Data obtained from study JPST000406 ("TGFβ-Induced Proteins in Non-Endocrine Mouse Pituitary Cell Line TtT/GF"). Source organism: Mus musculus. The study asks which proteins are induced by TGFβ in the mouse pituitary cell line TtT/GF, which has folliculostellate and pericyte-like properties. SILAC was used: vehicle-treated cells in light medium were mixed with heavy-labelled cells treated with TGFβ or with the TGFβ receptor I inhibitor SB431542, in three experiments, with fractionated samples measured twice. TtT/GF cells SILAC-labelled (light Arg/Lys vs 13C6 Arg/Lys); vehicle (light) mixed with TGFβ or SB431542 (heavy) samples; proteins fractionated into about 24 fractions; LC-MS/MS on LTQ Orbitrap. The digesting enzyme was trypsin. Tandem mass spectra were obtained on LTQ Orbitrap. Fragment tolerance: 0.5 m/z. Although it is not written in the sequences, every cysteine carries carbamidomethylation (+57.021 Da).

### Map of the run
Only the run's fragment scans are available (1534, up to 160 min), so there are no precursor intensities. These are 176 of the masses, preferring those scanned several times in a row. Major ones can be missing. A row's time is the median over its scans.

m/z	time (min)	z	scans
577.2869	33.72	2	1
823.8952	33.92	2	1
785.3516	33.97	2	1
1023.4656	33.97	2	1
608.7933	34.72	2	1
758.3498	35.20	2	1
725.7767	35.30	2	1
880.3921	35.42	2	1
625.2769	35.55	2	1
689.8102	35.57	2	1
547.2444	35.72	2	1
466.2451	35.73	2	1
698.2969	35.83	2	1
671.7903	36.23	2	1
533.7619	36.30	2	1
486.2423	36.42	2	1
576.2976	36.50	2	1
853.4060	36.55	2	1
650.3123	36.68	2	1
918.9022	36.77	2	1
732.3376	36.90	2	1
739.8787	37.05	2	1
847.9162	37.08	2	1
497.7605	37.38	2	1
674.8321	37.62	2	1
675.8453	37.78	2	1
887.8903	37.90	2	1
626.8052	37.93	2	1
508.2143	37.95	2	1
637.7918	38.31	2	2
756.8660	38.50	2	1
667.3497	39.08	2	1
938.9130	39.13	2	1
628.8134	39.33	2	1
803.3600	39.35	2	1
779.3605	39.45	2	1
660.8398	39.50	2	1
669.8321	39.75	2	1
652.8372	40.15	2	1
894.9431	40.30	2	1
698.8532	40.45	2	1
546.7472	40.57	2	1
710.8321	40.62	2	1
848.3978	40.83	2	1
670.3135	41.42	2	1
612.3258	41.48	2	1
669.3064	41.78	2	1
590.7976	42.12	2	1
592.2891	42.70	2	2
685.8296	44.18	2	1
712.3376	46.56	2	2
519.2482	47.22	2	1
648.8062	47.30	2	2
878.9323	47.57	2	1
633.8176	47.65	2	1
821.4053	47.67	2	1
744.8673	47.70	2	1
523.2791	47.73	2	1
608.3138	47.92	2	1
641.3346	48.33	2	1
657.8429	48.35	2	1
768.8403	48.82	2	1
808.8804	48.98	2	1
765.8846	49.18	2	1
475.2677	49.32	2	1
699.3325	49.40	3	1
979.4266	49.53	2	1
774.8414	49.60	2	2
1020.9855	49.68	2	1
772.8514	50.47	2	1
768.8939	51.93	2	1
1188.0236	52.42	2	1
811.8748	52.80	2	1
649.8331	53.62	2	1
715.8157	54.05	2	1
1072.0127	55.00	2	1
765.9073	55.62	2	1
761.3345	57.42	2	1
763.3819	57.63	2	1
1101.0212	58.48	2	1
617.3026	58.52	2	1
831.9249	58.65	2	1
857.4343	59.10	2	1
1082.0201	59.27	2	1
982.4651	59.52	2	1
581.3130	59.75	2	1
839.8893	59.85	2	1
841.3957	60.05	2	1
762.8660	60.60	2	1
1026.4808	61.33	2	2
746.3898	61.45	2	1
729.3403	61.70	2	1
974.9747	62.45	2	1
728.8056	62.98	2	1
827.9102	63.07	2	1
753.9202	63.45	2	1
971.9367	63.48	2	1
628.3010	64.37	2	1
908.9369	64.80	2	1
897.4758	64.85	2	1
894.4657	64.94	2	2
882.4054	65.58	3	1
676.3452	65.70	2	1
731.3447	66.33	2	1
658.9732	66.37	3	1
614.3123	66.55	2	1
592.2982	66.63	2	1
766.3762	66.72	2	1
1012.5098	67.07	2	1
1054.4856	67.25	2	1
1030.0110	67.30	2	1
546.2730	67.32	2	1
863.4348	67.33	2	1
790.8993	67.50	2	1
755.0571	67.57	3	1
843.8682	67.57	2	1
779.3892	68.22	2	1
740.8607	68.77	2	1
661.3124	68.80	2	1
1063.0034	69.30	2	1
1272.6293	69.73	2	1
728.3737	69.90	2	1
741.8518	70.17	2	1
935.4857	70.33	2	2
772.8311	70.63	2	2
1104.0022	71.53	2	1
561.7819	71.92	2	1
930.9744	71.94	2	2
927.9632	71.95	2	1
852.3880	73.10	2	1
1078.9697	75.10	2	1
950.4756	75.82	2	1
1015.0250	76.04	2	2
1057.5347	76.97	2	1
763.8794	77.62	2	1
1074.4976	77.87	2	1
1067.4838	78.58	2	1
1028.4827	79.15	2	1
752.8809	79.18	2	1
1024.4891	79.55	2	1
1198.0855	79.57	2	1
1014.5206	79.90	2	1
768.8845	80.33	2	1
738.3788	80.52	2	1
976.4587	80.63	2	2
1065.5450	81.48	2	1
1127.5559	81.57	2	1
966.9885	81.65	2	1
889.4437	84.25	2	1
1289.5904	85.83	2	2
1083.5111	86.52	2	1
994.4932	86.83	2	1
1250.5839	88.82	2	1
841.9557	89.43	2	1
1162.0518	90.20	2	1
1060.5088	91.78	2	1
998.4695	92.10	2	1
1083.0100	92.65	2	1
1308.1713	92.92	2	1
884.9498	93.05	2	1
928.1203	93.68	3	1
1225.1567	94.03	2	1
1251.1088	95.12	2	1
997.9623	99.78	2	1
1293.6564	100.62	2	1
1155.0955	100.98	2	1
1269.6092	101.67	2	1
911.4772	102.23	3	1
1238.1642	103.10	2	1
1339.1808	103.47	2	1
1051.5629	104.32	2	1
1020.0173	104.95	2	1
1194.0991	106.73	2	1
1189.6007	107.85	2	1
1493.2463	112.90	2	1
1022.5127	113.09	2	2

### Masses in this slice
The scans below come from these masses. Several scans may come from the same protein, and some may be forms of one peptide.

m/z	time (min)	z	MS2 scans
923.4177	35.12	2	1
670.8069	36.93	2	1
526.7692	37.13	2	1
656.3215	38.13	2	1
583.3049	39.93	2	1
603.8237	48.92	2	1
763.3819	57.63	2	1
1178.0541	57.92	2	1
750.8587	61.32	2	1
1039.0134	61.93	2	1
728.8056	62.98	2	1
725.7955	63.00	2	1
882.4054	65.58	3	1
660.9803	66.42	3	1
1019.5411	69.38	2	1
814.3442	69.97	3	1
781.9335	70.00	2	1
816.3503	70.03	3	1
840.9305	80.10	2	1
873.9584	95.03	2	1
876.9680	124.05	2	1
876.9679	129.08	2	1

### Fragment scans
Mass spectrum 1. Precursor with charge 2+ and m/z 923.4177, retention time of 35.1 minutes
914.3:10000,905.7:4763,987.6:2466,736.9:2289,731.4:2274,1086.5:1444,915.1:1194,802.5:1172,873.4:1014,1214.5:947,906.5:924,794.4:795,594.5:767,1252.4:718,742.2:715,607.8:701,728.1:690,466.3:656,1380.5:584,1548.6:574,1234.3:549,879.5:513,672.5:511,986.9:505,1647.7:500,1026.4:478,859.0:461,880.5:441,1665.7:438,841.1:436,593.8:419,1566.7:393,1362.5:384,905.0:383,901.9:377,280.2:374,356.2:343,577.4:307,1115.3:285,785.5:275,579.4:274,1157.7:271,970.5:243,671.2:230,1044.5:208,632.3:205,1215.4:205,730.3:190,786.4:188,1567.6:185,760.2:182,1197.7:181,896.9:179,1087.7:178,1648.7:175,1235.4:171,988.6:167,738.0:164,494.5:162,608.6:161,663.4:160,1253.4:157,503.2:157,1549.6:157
Ions assigned: 280.2 -> y2 +VR(+6) | 466.3 -> y4 +GE | 594.5 -> y5 +Q | 731.4 -> y6 +H | 802.5 -> y7 +A | 873.4 -> y8 +A | 987.6 -> y9 +N | 1086.5 -> y10 +V | 1157.7 -> y11 +A | 579.4 -> y11++ | 1214.5 -> y12 +G | 607.8 -> y12++ | 672.5 -> y13++ +E | 736.9 -> y14++ +E | 794.4 -> y15++ +D | 503.2 -> b4 | 632.3 -> b5 +E | 1044.5 -> b10 | 1115.3 -> b11 +A | 1252.4 -> b12 +H | 1380.5 -> b13 +Q | 1566.7 -> b15 +GE | 1665.7 -> b16 +V | 577.4 -> y5-NH3 | 970.5 -> y9-NH3 | 356.2 -> b3-H2O | 671.2 -> b6-H2O | 742.2 -> b7-H2O | 1026.4 -> b10-H2O | 1362.5 -> b13-H2O | 1548.6 -> b15-H2O | 1647.7 -> b16-H2O | 914.3 -> prec-H2O++ | 988.6 -> y9 isotope | 1215.4 -> y12 isotope | 1253.4 -> b12 isotope | 1567.6 -> b15 isotope
Call: EEDEEGAVNAAHQGEVR(+6) - very strong
Protein: Versican core protein (Vcan, E9PYH0)

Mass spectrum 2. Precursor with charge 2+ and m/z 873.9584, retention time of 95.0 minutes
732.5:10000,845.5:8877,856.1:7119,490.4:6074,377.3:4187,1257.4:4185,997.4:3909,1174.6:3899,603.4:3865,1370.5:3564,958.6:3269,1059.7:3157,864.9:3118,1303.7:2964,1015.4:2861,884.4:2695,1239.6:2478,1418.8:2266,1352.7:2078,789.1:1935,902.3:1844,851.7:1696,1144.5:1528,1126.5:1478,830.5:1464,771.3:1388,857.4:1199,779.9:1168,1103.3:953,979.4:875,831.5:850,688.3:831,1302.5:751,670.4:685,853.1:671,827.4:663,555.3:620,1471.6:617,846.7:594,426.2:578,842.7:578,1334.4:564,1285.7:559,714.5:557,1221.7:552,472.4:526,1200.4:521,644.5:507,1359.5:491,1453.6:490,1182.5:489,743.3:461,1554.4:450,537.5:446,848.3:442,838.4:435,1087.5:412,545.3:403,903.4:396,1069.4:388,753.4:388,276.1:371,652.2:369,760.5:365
Ions assigned: 276.1 -> y2 +TR | 377.3 -> y3 +T | 490.4 -> y4 +L | 603.4 -> y5 +I | 732.5 -> y6 +E | 845.5 -> y7 +I | 958.6 -> y8 +L | 1059.7 -> y9 +T | 1174.6 -> y10 +D | 1303.7 -> y11 +E | 1418.8 -> y12 +D | 760.5 -> y13++ +T | 789.1 -> y14++ +G | 688.3 -> b7 | 902.3 -> b9 +TL | 1015.4 -> b10 +I | 1144.5 -> b11 +E | 472.4 -> y4-H2O | 714.5 -> y6-H2O | 1285.7 -> y11-H2O | 779.9 -> y14-H2O++ | 426.2 -> b5-H2O | 555.3 -> b6-H2O | 670.4 -> b7-H2O | 771.3 -> b8-H2O | 884.4 -> b9-H2O | 997.4 -> b10-H2O | 1126.5 -> b11-H2O | 1239.6 -> b12-H2O | 1352.7 -> b13-H2O | 545.3 -> a6 | 864.9 -> prec-H2O++ | 846.7 -> y7 isotope | 903.4 -> b9 isotope
Call: GLGTDEDTLIEILTTR - very strong
Protein: Annexin A1 (Anxa1, P10107)

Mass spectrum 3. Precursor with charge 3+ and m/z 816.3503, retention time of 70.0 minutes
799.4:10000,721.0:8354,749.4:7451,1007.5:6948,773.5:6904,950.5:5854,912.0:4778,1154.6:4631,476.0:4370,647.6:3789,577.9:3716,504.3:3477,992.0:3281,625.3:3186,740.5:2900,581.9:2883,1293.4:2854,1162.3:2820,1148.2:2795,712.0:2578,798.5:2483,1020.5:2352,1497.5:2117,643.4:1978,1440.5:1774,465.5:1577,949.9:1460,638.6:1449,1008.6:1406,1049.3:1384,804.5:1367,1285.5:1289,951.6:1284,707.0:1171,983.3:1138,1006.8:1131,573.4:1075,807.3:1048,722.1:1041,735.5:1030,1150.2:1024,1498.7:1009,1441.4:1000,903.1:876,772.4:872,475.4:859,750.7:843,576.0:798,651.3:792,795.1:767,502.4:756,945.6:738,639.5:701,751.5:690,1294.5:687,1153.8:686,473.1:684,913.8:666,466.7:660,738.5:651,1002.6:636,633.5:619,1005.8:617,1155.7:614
Ions assigned: 465.5 -> y5 | 625.3 -> y6 +C | 738.5 -> y7 +I | 950.5 -> y9 +PD | 476.0 -> y9++ | 1007.5 -> y10 +G | 504.3 -> y10++ | 1154.6 -> y11 +F | 577.9 -> y11++ | 1285.5 -> y12 +M | 643.4 -> y12++ | 1049.3 -> b9 | 1162.3 -> b10 +I | 581.9 -> b10++ | 1293.4 -> b11 +M | 647.6 -> b11++ | 1440.5 -> b12 +F | 721.0 -> b12++ | 1497.5 -> b13 +G | 749.4 -> b13++ | 912.0 -> b16++ +PDI | 992.0 -> b17++ +C | 1020.5 -> b18++ +G | 1148.2 -> b21++ +PGT | 712.0 -> b12-H2O++ | 740.5 -> b13-H2O++ | 903.1 -> y16++ or b16-H2O++ | 951.6 -> y9 isotope | 1008.6 -> y10 isotope | 1155.7 -> y11 isotope | 1294.5 -> b11 isotope | 1441.4 -> b12 isotope | 1498.7 -> b13 isotope
Call: DMHGDSEYNIMFGPDICGPGTK(+6) - very strong
Protein: Calreticulin (Calr, P14211)

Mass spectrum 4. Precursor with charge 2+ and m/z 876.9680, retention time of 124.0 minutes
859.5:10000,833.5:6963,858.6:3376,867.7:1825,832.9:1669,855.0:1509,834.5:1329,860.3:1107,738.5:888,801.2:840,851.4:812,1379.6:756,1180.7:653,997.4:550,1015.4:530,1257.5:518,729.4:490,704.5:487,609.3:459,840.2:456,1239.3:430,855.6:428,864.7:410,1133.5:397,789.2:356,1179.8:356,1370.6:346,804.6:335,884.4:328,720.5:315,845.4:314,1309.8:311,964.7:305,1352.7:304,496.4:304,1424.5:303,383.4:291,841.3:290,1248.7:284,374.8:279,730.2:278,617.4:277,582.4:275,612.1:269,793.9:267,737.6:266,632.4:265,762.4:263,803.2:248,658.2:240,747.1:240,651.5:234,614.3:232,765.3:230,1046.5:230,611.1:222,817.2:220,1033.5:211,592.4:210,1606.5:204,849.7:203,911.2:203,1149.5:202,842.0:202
Against scan 2, this peptide measures about 6.02 Da heavier. Shared peaks include scan 2's b10. Moved by the same mass: scan 2's y4 to 496.4, y5 to 609.3, y6 to 738.5, y7 to 851.4, y10 to 1180.7.
Ions assigned: 496.4 -> y4 | 609.3 -> y5 +I | 738.5 -> y6 +E | 851.4 -> y7 +I | 1180.7 -> y10 +DTL | 1309.8 -> y11 +E | 789.2 -> b8 | 1015.4 -> b10 +LI | 1257.5 -> b12 +EI | 1370.6 -> b13 +L | 592.4 -> y5-NH3 | 720.5 -> y6-H2O | 833.5 -> y7-H2O | 884.4 -> b9-H2O | 997.4 -> b10-H2O | 1352.7 -> b13-H2O | 867.7 -> prec-H2O++
Call: GLGTDEDTLIEILTTR(+6) - very strong
Protein: Annexin A1 (Anxa1, P10107)

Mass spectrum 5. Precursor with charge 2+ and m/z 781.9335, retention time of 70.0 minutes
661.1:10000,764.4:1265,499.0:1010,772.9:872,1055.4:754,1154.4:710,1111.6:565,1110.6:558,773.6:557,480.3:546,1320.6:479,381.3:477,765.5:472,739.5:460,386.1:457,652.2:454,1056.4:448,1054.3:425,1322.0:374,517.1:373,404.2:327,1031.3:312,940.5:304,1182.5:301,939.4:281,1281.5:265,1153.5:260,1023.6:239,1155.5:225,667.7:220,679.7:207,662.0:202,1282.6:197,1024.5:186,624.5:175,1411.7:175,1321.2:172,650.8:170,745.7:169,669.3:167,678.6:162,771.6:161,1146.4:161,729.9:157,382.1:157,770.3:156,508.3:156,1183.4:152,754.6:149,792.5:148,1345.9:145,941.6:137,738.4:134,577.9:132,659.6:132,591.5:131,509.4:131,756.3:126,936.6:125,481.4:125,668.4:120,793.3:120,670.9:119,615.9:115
Ions assigned: 381.3 -> y3 +VEK(+6) | 480.3 -> y4 +V | 1023.6 -> y9 | 1110.6 -> y10 +S | 1320.6 -> y12 +PI | 661.1 -> y12++ | 1182.5 -> b11 | 772.9 -> prec-H2O++ | 382.1 -> y3 isotope | 481.4 -> y4 isotope | 1024.5 -> y9 isotope | 1183.4 -> b11 isotope
Call: LEPISSDDLLVVEK(+6) - very strong
Protein: Myoferlin (Myof, Q69ZN7)

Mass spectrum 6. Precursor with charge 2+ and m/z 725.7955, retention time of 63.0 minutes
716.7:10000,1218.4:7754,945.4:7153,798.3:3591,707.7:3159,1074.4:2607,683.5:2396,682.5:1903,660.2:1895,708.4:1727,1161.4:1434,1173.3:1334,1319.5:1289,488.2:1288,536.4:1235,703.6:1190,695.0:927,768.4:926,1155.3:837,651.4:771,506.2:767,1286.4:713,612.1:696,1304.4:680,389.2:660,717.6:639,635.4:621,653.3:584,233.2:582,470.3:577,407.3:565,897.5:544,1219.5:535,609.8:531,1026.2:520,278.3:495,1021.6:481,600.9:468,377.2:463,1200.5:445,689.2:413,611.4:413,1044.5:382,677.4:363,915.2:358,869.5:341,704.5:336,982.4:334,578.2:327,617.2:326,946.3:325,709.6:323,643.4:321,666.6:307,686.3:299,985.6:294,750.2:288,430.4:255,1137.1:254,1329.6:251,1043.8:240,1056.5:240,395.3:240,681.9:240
Ions assigned: 278.3 -> y2 +MK | 407.3 -> y3 +E | 536.4 -> y4 +E | 683.5 -> y5 +F | 798.3 -> y6 +D | 945.4 -> y7 +F | 1074.4 -> y8 +E | 1161.4 -> y9 +S | 1218.4 -> y10 +G | 609.8 -> y10++ | 1319.5 -> y11 +T | 660.2 -> y11++ | 233.2 -> b2 +MT | 377.2 -> b4 +GS | 506.2 -> b5 +E | 653.3 -> b6 +F | 768.4 -> b7 +D | 915.2 -> b8 +F | 1044.5 -> b9 +E | 1173.3 -> b10 +E | 1304.4 -> b11 +M | 389.2 -> y3-H2O | 1056.5 -> y8-H2O | 1200.5 -> y10-H2O | 488.2 -> b5-H2O | 635.4 -> b6-H2O | 750.2 -> b7-H2O | 1155.3 -> b10-H2O | 1286.4 -> b11-H2O | 716.7 -> prec-H2O++ | 946.3 -> y7 isotope | 1219.5 -> y10 isotope
Call: MTGSEFDFEEMK - very strong
Protein: Rab GDP dissociation inhibitor beta (Gdi2, Q61598)

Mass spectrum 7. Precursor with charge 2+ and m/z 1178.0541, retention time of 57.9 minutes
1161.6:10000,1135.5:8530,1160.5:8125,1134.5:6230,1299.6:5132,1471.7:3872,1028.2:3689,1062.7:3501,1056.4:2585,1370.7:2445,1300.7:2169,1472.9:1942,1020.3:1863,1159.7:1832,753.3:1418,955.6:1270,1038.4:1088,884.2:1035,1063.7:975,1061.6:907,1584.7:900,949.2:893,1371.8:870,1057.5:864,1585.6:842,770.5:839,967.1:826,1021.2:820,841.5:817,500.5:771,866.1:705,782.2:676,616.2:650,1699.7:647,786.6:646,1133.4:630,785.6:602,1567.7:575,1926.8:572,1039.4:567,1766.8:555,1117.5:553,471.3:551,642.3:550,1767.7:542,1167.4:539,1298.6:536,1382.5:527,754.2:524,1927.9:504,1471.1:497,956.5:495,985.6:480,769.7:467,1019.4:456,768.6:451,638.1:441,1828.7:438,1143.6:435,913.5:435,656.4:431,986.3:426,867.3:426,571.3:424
Ions assigned: 500.5 -> y4 | 571.3 -> y5 +A | 642.3 -> y6 +A | 770.5 -> y7 +Q | 841.5 -> y8 +A | 955.6 -> y9 +N | 1299.6 -> y12 +DQT | 1370.7 -> y13 +A | 1471.7 -> y14 +T | 1584.7 -> y15 +I | 1699.7 -> y16 +D | 1828.7 -> y17 +E | 1028.2 -> y19++ +PE | 656.4 -> b6 | 884.2 -> b8 +DI | 985.6 -> b9 +T | 1926.8 -> b19 | 1167.4 -> y11-NH3 | 638.1 -> b6-H2O | 753.3 -> b7-H2O | 866.1 -> b8-H2O | 967.1 -> b9-H2O | 1038.4 -> b10-H2O | 1382.5 -> b13-H2O | 1766.8 -> b17-H2O | 1056.4 -> b10 or y10 | 956.5 -> y9 isotope | 1300.7 -> y12 isotope | 1371.8 -> y13 isotope | 1472.9 -> y14 isotope | 1927.9 -> b19 isotope
Call: EGNPEEDITADQTNAQAAALYK(+6) - very strong
Protein: a variant or close relative of Macrophage-capping protein (Capg, P24452)

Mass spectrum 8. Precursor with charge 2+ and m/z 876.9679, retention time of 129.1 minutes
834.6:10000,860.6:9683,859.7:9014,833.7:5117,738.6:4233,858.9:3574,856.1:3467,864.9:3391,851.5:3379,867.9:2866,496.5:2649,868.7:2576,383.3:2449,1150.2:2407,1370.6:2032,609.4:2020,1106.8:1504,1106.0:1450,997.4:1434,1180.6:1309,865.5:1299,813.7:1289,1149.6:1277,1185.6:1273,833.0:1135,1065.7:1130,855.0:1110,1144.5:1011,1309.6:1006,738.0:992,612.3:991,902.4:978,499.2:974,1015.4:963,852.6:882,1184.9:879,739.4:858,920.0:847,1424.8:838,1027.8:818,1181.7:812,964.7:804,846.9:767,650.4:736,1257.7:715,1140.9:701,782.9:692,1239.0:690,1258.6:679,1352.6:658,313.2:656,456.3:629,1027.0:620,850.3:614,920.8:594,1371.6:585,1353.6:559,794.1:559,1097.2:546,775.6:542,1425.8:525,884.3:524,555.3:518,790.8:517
The same precursor as scan 4, but 5 min later. The peaks in common include that scan's b12, b13, y4, y5, y6, y7, y10 and y11.
Ions assigned: 383.3 -> y3 +TTR(+6) | 496.5 -> y4 +L | 609.4 -> y5 +I | 738.6 -> y6 +E | 851.5 -> y7 +I | 964.7 -> y8 +L | 1065.7 -> y9 +T | 1180.6 -> y10 +D | 1309.6 -> y11 +E | 1424.8 -> y12 +D | 902.4 -> b9 | 1015.4 -> b10 +I | 1144.5 -> b11 +E | 1257.7 -> b12 +I | 1370.6 -> b13 +L | 555.3 -> b6-H2O | 884.3 -> b9-H2O | 997.4 -> b10-H2O | 1352.6 -> b13-H2O | 867.9 -> prec-H2O++ | 739.4 -> y6 isotope | 852.6 -> y7 isotope | 1181.7 -> y10 isotope | 1258.6 -> b12 isotope | 1353.6 -> b13-H2O isotope | 1371.6 -> b13 isotope | 1425.8 -> y12 isotope
Call: GLGTDEDTLIEILTTR(+6) - very strong
Protein: Annexin A1 (Anxa1, P10107)

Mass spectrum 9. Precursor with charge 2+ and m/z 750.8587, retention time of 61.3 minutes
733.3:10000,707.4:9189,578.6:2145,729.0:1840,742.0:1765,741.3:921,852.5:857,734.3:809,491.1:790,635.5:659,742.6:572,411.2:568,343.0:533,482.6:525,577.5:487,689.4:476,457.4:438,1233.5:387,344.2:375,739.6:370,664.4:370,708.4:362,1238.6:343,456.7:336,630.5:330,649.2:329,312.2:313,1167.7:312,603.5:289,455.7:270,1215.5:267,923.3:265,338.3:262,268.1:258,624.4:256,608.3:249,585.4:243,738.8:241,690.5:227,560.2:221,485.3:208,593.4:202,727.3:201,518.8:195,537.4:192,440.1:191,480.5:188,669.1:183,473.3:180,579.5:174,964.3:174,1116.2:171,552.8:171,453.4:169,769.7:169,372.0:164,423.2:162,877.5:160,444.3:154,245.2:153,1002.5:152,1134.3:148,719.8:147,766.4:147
Ions assigned: 268.1 -> y2 +SR(+6) | 537.4 -> y5 +GLV | 624.4 -> y6 +S | 739.6 -> y7 +D | 852.5 -> y8 +L | 1167.7 -> y11 +DEA | 1238.6 -> y12 +A | 649.2 -> b6 | 1233.5 -> b12 | 560.2 -> b5-H2O | 1215.5 -> b12-H2O | 742.0 -> prec-H2O++
Call: MMADEALDSGLVSR(+6) - very strong
Protein: Delta(3,5)-Delta(2,4)-dienoyl-CoA isomerase, mitochondrial (Ech1, O35459)

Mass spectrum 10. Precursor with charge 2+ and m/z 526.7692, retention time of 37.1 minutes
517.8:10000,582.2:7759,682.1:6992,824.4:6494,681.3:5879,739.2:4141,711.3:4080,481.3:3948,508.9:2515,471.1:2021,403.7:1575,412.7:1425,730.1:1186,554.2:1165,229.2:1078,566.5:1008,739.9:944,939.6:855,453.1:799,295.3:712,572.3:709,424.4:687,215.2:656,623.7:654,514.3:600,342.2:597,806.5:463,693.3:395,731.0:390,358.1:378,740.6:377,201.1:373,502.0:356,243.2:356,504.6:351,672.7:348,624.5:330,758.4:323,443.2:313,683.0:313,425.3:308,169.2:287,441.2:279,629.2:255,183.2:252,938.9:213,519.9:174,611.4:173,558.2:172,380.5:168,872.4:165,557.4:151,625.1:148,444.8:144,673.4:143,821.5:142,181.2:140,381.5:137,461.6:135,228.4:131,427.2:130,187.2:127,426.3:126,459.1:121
Ions assigned: 295.3 -> y2 +NR(+6) | 424.4 -> y3 +E | 481.3 -> y4 +G | 582.2 -> y5 +T | 711.3 -> y6 +E | 824.4 -> y7 +L | 412.7 -> y7++ | 939.6 -> y8 +D | 229.2 -> b2 +ID | 342.2 -> b3 +L | 471.1 -> b4 +E | 572.3 -> b5 +T | 629.2 -> b6 +G | 758.4 -> b7 +E | 693.3 -> y6-H2O | 806.5 -> y7-H2O | 403.7 -> y7-H2O++ | 453.1 -> b4-H2O | 554.2 -> b5-H2O | 201.1 -> a2 | 443.2 -> a4 | 517.8 -> prec-H2O++
Call: IDLETGENR(+6) - very strong
Protein: Prolow-density lipoprotein receptor-related protein 1 (Lrp1, Q91ZX7)

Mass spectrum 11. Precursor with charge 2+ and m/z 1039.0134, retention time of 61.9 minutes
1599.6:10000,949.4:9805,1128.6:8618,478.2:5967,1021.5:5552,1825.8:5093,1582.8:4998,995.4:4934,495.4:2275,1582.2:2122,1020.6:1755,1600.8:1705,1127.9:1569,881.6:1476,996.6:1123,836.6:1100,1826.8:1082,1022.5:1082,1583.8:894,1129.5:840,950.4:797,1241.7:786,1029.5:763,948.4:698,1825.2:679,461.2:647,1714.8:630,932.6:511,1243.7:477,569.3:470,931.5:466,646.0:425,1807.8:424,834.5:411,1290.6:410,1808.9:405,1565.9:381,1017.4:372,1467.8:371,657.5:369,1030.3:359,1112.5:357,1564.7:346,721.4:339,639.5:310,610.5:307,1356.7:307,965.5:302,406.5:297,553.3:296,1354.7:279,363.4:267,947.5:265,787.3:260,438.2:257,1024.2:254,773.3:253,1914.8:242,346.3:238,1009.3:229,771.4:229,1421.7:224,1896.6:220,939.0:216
Ions assigned: 495.4 -> y4 | 610.5 -> y5 +D | 836.6 -> y7 +LI | 965.5 -> y8 +E | 1128.6 -> y9 +Y | 1243.7 -> y10 +D | 1356.7 -> y11 +I | 1599.6 -> y14 +GSV | 1714.8 -> y15 +D | 1914.8 -> y17 +AE | 363.4 -> b3 +R(+6)AE | 478.2 -> b4 +D | 721.4 -> b7 +GSV | 834.5 -> b8 +I | 949.4 -> b9 +D | 1112.5 -> b10 +Y | 1241.7 -> b11 +E | 1354.7 -> b12 +L | 1467.8 -> b13 +I | 1582.8 -> b14 +D | 1825.8 -> b16 +QD | 947.5 -> y8-H2O | 948.4 -> y8-NH3 | 346.3 -> b3-NH3 | 461.2 -> b4-NH3 | 931.5 -> b9-H2O | 932.6 -> b9-NH3 | 1564.7 -> b14-H2O | 1565.9 -> b14-NH3 | 1807.8 -> b16-H2O | 950.4 -> b9 isotope | 1129.5 -> y9 isotope | 1583.8 -> b14 isotope | 1826.8 -> b16 isotope
Call: R(+6)AEDGSVIDYELIDQDAR(+6) - very strong
Protein: Annexin A2 (Anxa2, P07356)

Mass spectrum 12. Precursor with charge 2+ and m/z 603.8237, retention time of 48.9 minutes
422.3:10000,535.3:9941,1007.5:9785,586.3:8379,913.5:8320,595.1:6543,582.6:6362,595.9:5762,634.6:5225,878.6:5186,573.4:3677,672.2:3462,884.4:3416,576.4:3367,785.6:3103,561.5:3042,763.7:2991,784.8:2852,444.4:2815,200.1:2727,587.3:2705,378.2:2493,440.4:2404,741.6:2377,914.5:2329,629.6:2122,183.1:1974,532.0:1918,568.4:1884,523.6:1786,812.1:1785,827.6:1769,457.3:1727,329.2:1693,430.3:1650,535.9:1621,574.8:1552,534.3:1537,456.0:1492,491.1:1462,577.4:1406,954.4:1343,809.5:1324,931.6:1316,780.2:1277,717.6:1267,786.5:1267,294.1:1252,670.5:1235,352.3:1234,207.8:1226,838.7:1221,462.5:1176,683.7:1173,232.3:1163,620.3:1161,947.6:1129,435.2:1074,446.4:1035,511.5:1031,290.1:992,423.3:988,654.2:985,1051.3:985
Ions assigned: 294.1 -> y2 +LR(+6) | 422.3 -> y3 +Q | 535.3 -> y4 +L | 634.6 -> y5 +V | 763.7 -> y6 +E | 878.6 -> y7 +D | 1007.5 -> y8 +E | 568.4 -> y9++ +Q | 200.1 -> b2 +AQ | 329.2 -> b3 +E | 444.4 -> b4 +D | 573.4 -> b5 +E | 672.2 -> b6 +V | 785.6 -> b7 +L | 913.5 -> b8 +Q | 183.1 -> b2-NH3 | 654.2 -> b6-H2O | 595.1 -> prec-H2O++ | 423.3 -> y3 isotope | 786.5 -> b7 isotope | 914.5 -> b8 isotope
Call: AQEDEVLQLR(+6) - very strong
Protein: Periplakin (Ppl, Q9R269)

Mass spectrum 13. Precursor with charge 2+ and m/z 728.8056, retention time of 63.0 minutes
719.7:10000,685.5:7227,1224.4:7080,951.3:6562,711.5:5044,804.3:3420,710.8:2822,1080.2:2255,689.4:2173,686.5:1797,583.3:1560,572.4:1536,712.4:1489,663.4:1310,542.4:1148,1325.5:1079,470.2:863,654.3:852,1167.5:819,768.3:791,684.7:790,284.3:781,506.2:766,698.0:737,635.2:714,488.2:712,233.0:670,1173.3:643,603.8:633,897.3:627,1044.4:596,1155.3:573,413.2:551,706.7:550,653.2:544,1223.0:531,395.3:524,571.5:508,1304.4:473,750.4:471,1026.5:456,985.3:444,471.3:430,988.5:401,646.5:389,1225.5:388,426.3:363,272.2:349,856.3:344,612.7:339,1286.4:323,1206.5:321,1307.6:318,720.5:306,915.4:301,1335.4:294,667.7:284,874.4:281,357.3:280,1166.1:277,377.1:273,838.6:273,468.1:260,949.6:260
Relative to scan 6, this peptide measures about 6.02 Da heavier. The peaks in common include that scan's b4, b5, b6, b7, b8, b9, b10 and b11. Shifted by that mass: that scan's y2 to 284.3, y3 to 413.2, y4 to 542.4, y5 to 689.4, y6 to 804.3.
Ions assigned: 284.3 -> y2 +MK(+6) | 413.2 -> y3 +E | 542.4 -> y4 +E | 689.4 -> y5 +F | 804.3 -> y6 +D | 951.3 -> y7 +F | 1080.2 -> y8 +E | 1167.5 -> y9 +S | 1224.4 -> y10 +G | 612.7 -> y10++ | 1325.5 -> y11 +T | 663.4 -> y11++ | 233.0 -> b2 +MT | 377.1 -> b4 +GS | 506.2 -> b5 +E | 653.2 -> b6 +F | 768.3 -> b7 +D | 915.4 -> b8 +F | 1044.4 -> b9 +E | 1173.3 -> b10 +E | 1304.4 -> b11 +M | 395.3 -> y3-H2O | 1206.5 -> y10-H2O | 1307.6 -> y11-H2O | 654.3 -> y11-H2O++ | 272.2 -> b3-H2O | 488.2 -> b5-H2O | 635.2 -> b6-H2O | 897.3 -> b8-H2O | 1026.5 -> b9-H2O | 1155.3 -> b10-H2O | 1286.4 -> b11-H2O | 719.7 -> prec-H2O++ | 1225.5 -> y10 isotope
Call: MTGSEFDFEEMK(+6) - very strong
Protein: Rab GDP dissociation inhibitor beta (Gdi2, Q61598)

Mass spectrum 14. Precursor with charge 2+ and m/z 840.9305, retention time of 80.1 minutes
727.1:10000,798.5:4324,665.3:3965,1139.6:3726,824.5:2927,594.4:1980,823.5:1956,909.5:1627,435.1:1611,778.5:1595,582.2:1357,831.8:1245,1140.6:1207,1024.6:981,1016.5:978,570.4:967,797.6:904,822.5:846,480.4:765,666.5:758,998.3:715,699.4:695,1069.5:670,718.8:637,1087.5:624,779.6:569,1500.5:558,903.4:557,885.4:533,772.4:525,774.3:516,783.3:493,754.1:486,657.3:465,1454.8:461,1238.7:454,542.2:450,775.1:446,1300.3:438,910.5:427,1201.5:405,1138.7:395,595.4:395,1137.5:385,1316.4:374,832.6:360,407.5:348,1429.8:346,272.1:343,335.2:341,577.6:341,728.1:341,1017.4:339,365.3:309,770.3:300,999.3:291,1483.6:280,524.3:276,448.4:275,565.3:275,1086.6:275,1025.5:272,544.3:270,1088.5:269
Ions assigned: 365.3 -> y3 +IAR(+6) | 480.4 -> y4 +D | 594.4 -> y5 +N | 665.3 -> y6 +A | 778.5 -> y7 +L | 909.5 -> y8 +M | 1024.6 -> y9 +D | 1139.6 -> y10 +D | 570.4 -> y10++ | 1238.7 -> y11 +V | 1454.8 -> y13 +DT | 542.2 -> b5 | 657.3 -> b6 +D | 772.4 -> b7 +D | 903.4 -> b8 +M | 1016.5 -> b9 +L | 1087.5 -> b10 +A | 1201.5 -> b11 +N | 1429.8 -> b13 +DI | 524.3 -> b5-H2O | 885.4 -> b8-H2O | 1069.5 -> b10-H2O | 831.8 -> prec-H2O++ | 595.4 -> y5 isotope | 666.5 -> y6 isotope | 779.6 -> y7 isotope | 910.5 -> y8 isotope | 1017.4 -> b9 isotope | 1025.5 -> y9 isotope | 1088.5 -> b10 isotope | 1140.6 -> y10 isotope
Call: LLDTVDDMLANDIAR(+6) - very strong
Protein: EH domain-containing protein 1 (Ehd1, Q9WVK4)

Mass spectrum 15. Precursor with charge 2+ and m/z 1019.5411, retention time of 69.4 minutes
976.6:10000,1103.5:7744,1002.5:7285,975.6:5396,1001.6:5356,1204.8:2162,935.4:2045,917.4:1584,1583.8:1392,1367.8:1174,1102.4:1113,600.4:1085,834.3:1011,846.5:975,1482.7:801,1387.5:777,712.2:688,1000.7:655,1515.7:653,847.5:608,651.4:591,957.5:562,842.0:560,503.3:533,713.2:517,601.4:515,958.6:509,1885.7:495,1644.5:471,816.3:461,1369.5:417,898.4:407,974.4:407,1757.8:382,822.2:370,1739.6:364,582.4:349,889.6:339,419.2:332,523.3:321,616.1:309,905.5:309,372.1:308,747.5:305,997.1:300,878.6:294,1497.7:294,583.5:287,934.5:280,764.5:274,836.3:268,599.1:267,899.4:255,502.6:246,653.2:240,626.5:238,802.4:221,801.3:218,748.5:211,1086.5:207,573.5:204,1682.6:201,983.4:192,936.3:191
Ions assigned: 523.3 -> y4 | 651.4 -> y5 +Q | 764.5 -> y6 +L | 878.6 -> y7 +N | 1103.5 -> y9 +PQ | 1204.8 -> y10 +T | 1367.8 -> y11 +Y | 1482.7 -> y12 +D | 1583.8 -> y13 +T | 842.0 -> y14++ +V | 898.4 -> y15++ +I | 834.3 -> b7 | 935.4 -> b8 +T | 1387.5 -> b12 | 1515.7 -> b13 +Q | 1757.8 -> b15 +EL | 1885.7 -> b16 +Q | 747.5 -> y6-NH3 | 1086.5 -> y9-NH3 | 653.2 -> b6-H2O | 816.3 -> b7-H2O | 917.4 -> b8-H2O | 1497.7 -> b13-H2O | 936.3 -> b8 isotope
Call: EIIVTDYTPQNLQELQK(+6) - very strong
Protein: Indolethylamine N-methyltransferase (Inmt, P40936)

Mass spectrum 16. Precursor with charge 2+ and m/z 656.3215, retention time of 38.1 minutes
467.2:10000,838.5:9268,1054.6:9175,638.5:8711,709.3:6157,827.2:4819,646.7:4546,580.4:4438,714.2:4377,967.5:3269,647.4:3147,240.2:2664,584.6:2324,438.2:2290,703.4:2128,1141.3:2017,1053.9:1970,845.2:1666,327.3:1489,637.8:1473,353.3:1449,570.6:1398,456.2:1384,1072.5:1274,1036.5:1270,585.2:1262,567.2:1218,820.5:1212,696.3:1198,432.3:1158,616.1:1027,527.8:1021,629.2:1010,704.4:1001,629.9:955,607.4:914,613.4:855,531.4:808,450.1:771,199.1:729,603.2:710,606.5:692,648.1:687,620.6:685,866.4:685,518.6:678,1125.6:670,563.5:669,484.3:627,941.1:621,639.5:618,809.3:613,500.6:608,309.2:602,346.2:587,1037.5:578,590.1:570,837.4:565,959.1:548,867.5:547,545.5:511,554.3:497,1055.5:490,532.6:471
Ions assigned: 240.2 -> y2 +SK(+6) | 353.3 -> y3 +L | 467.2 -> y4 +N | 580.4 -> y5 +I | 709.3 -> y6 +E | 838.5 -> y7 +E | 967.5 -> y8 +E | 484.3 -> y8++ | 1054.6 -> y9 +S | 527.8 -> y9++ | 1125.6 -> y10 +A | 603.2 -> b6 | 1072.5 -> b10 | 346.2 -> y6-H2O++ | 820.5 -> y7-H2O | 1036.5 -> y9-H2O | 554.3 -> y10-H2O++ | 456.2 -> b5-H2O | 585.2 -> b6-H2O | 714.2 -> b7-H2O | 647.4 -> prec-H2O++
Call: EGASEEEINLSK(+6) - very strong
Protein: Liver carboxylesterase 1 (Ces1, Q8VCC2) (or a close relative)

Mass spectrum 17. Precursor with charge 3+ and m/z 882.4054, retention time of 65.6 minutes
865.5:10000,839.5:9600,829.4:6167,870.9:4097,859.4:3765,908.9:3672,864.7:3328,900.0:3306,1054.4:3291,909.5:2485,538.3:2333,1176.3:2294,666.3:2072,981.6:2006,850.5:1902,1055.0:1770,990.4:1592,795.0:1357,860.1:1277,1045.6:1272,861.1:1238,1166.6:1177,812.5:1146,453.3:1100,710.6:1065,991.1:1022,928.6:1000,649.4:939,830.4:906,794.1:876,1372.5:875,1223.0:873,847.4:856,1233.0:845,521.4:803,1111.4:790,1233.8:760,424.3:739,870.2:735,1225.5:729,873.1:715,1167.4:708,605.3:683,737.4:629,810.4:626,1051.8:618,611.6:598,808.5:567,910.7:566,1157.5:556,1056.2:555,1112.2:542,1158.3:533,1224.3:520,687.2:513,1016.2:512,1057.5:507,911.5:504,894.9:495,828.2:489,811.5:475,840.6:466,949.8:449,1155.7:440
Ions assigned: 424.3 -> y3 +ENR(+6) | 538.3 -> y4 +N | 666.3 -> y5 +Q | 829.4 -> y6 +Y | 928.6 -> y7 +V | 1057.5 -> y8 +E | 1016.2 -> y17++ | 1051.8 -> y18++ +A | 1166.6 -> y20++ +TE | 1223.0 -> y21++ +L | 1225.5 -> b12 | 1372.5 -> b13 +F | 687.2 -> b13++ | 737.4 -> b14++ +T | 795.0 -> b15++ +D | 859.4 -> b16++ +E | 908.9 -> b17++ +V | 990.4 -> b18++ +Y | 1054.4 -> b19++ +Q | 1111.4 -> b20++ +N | 1176.3 -> b21++ +E | 1233.0 -> b22++ +N | 521.4 -> y4-NH3 | 649.4 -> y5-NH3 | 812.5 -> y6-NH3 | 850.5 -> b16-H2O++ | 900.0 -> b17-H2O++ | 981.6 -> b18-H2O++ | 1045.6 -> b19-H2O++ | 830.4 -> y6 isotope
Call: SLLTEADAGHTEFTDEVYQNENR(+6) - very strong
Protein: Myoferlin (Myof, Q69ZN7)

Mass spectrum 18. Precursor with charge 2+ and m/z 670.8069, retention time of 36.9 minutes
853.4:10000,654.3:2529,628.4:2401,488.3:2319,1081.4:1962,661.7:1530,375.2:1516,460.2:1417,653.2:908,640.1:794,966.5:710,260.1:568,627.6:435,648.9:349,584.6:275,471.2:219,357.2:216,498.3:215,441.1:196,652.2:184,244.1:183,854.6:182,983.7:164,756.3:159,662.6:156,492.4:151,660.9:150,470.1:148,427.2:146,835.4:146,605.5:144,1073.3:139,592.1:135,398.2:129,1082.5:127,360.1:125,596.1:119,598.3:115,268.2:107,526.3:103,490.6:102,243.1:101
Ions assigned: 268.2 -> y2 +SR(+6) | 498.3 -> y4 +TE | 853.4 -> y7 +PEE | 966.5 -> y8 +I | 1081.4 -> y9 +D | 260.1 -> b2 +MQ | 375.2 -> b3 +D | 488.3 -> b4 +I | 357.2 -> b3-H2O | 471.2 -> b4-NH3 | 460.2 -> a4 | 661.7 -> prec-H2O++ | 854.6 -> y7 isotope | 1082.5 -> y9 isotope
Call: MQDIPEETESR(+6) - very strong
Protein: Rho guanine nucleotide exchange factor 2 (Arhgef2, Q60875)

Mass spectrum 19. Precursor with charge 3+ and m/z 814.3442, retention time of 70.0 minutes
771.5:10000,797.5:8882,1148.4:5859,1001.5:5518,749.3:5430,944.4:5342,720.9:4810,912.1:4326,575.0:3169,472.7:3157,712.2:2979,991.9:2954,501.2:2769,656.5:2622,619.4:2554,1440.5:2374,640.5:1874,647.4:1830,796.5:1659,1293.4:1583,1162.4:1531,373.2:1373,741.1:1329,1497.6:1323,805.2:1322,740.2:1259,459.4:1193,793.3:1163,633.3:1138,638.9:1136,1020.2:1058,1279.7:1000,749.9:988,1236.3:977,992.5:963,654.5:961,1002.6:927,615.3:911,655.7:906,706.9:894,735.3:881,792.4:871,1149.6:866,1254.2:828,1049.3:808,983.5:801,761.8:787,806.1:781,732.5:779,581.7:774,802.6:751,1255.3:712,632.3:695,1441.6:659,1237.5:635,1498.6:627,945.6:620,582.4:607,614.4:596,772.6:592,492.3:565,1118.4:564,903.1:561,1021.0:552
Compared with scan 3, this peptide measures about 6.02 Da lighter. The peaks in common include that scan's b10++, b11, b11++, b12, b12++, b13, b13++ and b16++. Moved by the same mass, divided by the ion's charge: that scan's y6 to 619.4, y9 to 944.4, y9++ to 472.7, y10 to 1001.5, y10++ to 501.2.
Ions assigned: 619.4 -> y6 | 944.4 -> y9 +PDI | 472.7 -> y9++ | 1001.5 -> y10 +G | 501.2 -> y10++ | 575.0 -> y11++ +F | 1279.7 -> y12 +M | 640.5 -> y12++ | 1049.3 -> b9 | 1162.4 -> b10 +I | 581.7 -> b10++ | 1293.4 -> b11 +M | 647.4 -> b11++ | 1440.5 -> b12 +F | 720.9 -> b12++ | 1497.6 -> b13 +G | 749.3 -> b13++ | 797.5 -> b14++ +P | 912.1 -> b16++ +DI | 740.2 -> b13-H2O++ | 712.2 -> b12-NH3++ or b12-H2O++ | 991.9 -> b17++ or y18-H2O++ | 1148.4 -> y11 or b21++ | 945.6 -> y9 isotope | 1002.6 -> y10 isotope | 1441.6 -> b12 isotope | 1498.6 -> b13 isotope
Call: DMHGDSEYNIMFGPDICGPGTK - very strong
Protein: Calreticulin (Calr, P14211)

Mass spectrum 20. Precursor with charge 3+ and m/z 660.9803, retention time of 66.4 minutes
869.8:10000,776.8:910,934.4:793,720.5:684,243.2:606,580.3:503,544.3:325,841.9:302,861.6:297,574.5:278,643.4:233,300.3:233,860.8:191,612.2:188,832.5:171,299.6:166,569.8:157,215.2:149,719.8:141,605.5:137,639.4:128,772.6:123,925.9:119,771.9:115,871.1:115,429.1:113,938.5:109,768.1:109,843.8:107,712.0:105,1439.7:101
Ions assigned: 300.3 -> y2 +FK(+6) | 544.3 -> y4 +ED | 1439.7 -> y12 | 720.5 -> y12++ | 776.8 -> y13++ +L | 869.8 -> y14++ +W | 580.3 -> y14+++ | 934.4 -> y15++ +E | 243.2 -> b2 +IE | 574.5 -> y14-H2O+++ | 643.4 -> a5
Call: IEWLESHQDADIEDFK(+6) - very strong
Protein: Endoplasmic reticulum chaperone BiP (Hspa5, P20029)

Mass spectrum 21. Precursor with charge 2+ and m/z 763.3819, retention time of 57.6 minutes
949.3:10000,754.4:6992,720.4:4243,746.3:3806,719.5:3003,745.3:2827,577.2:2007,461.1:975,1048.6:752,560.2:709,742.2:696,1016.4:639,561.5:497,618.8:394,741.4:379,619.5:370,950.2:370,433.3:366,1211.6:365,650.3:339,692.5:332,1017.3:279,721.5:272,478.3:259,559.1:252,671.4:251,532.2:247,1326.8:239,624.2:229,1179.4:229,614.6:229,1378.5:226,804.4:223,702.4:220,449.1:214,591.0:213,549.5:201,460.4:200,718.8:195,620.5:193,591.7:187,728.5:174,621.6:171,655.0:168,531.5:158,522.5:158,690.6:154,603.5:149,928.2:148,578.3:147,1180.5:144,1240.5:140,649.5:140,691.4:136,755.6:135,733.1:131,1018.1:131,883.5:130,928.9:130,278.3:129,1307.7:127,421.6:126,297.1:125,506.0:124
Ions assigned: 650.3 -> y5 | 949.3 -> y8 +PSD | 1048.6 -> y9 +V | 1211.6 -> y10 +Y | 1326.8 -> y11 +D | 478.3 -> b4 | 577.2 -> b5 +V | 461.1 -> b4-NH3 | 559.1 -> b5-H2O | 560.2 -> b5-NH3 | 754.4 -> prec-H2O++ | 578.3 -> b5 isotope | 950.2 -> y8 isotope
Call: QADYVPSDQDLLR(+6) - very strong
Protein: Guanine nucleotide-binding protein G(s) subunit alpha isoforms XLas (Gnas, Q6R0H7)

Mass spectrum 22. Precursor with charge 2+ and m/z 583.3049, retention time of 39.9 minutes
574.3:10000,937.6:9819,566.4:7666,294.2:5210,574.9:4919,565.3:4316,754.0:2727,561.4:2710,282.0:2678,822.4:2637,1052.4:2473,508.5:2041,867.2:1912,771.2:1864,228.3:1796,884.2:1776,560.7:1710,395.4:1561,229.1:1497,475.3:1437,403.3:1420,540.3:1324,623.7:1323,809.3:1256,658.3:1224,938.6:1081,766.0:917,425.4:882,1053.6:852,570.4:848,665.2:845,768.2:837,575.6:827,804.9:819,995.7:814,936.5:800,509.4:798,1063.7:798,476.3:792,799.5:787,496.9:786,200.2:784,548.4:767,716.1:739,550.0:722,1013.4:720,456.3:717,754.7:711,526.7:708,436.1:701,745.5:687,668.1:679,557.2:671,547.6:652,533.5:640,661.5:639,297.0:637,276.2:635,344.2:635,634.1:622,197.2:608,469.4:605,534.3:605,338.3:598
Ions assigned: 282.0 -> y2 +EK(+6) | 395.4 -> y3 +I | 508.5 -> y4 +L | 822.4 -> y7 +NEA | 937.6 -> y8 +D | 469.4 -> y8++ | 1052.4 -> y9 +D | 526.7 -> y9++ | 229.1 -> b2 +LD | 344.2 -> b3 +D | 658.3 -> b6 +NEA | 771.2 -> b7 +L | 884.2 -> b8 +I | 1013.4 -> b9 +E | 867.2 -> b8-NH3 | 574.3 -> prec-H2O++ | 509.4 -> y4 isotope | 938.6 -> y8 isotope
Call: LDDNEALIEK(+6) - very strong
Protein: Signal recognition particle subunit SRP54 (Srp54, P14576)

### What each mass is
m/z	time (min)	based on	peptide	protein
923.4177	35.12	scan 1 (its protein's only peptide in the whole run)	EEDEEGAVNAAHQGEVR(+6)	Vcan (rests on one peptide)
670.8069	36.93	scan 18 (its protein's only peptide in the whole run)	MQDIPEETESR(+6)	Arhgef2 (rests on one peptide)
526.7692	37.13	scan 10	IDLETGENR(+6)	Lrp1
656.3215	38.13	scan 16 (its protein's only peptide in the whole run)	EGASEEEINLSK(+6)	Ces1 (or a close relative) (rests on one peptide)
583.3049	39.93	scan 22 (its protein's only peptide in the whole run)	LDDNEALIEK(+6)	Srp54 (rests on one peptide)
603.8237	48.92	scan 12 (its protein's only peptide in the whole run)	AQEDEVLQLR(+6)	Ppl (rests on one peptide)
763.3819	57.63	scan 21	QADYVPSDQDLLR(+6)	Gnas
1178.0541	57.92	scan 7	EGNPEEDITADQTNAQAAALYK(+6)	a variant or close relative of Capg
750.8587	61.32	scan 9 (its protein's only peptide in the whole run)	MMADEALDSGLVSR(+6)	Ech1 (rests on one peptide)
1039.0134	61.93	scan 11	R(+6)AEDGSVIDYELIDQDAR(+6)	Anxa2
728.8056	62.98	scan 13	MTGSEFDFEEMK(+6)	Gdi2
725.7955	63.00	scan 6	MTGSEFDFEEMK	Gdi2
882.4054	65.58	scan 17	SLLTEADAGHTEFTDEVYQNENR(+6)	Myof
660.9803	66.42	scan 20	IEWLESHQDADIEDFK(+6)	Hspa5
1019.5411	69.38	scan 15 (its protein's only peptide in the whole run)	EIIVTDYTPQNLQELQK(+6)	Inmt (rests on one peptide)
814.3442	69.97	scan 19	DMHGDSEYNIMFGPDICGPGTK	Calr
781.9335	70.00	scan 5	LEPISSDDLLVVEK(+6)	Myof
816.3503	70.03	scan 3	DMHGDSEYNIMFGPDICGPGTK(+6)	Calr
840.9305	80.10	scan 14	LLDTVDDMLANDIAR(+6)	Ehd1
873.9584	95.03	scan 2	GLGTDEDTLIEILTTR	Anxa1
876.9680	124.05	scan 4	GLGTDEDTLIEILTTR(+6)	Anxa1
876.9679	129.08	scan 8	GLGTDEDTLIEILTTR(+6)	Anxa1

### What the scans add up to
- Scans 5 and 17: 2 peptides of Myoferlin (Myof, Q69ZN7). These scans cover residues 541-554 and 905-927 of its 2048 residues.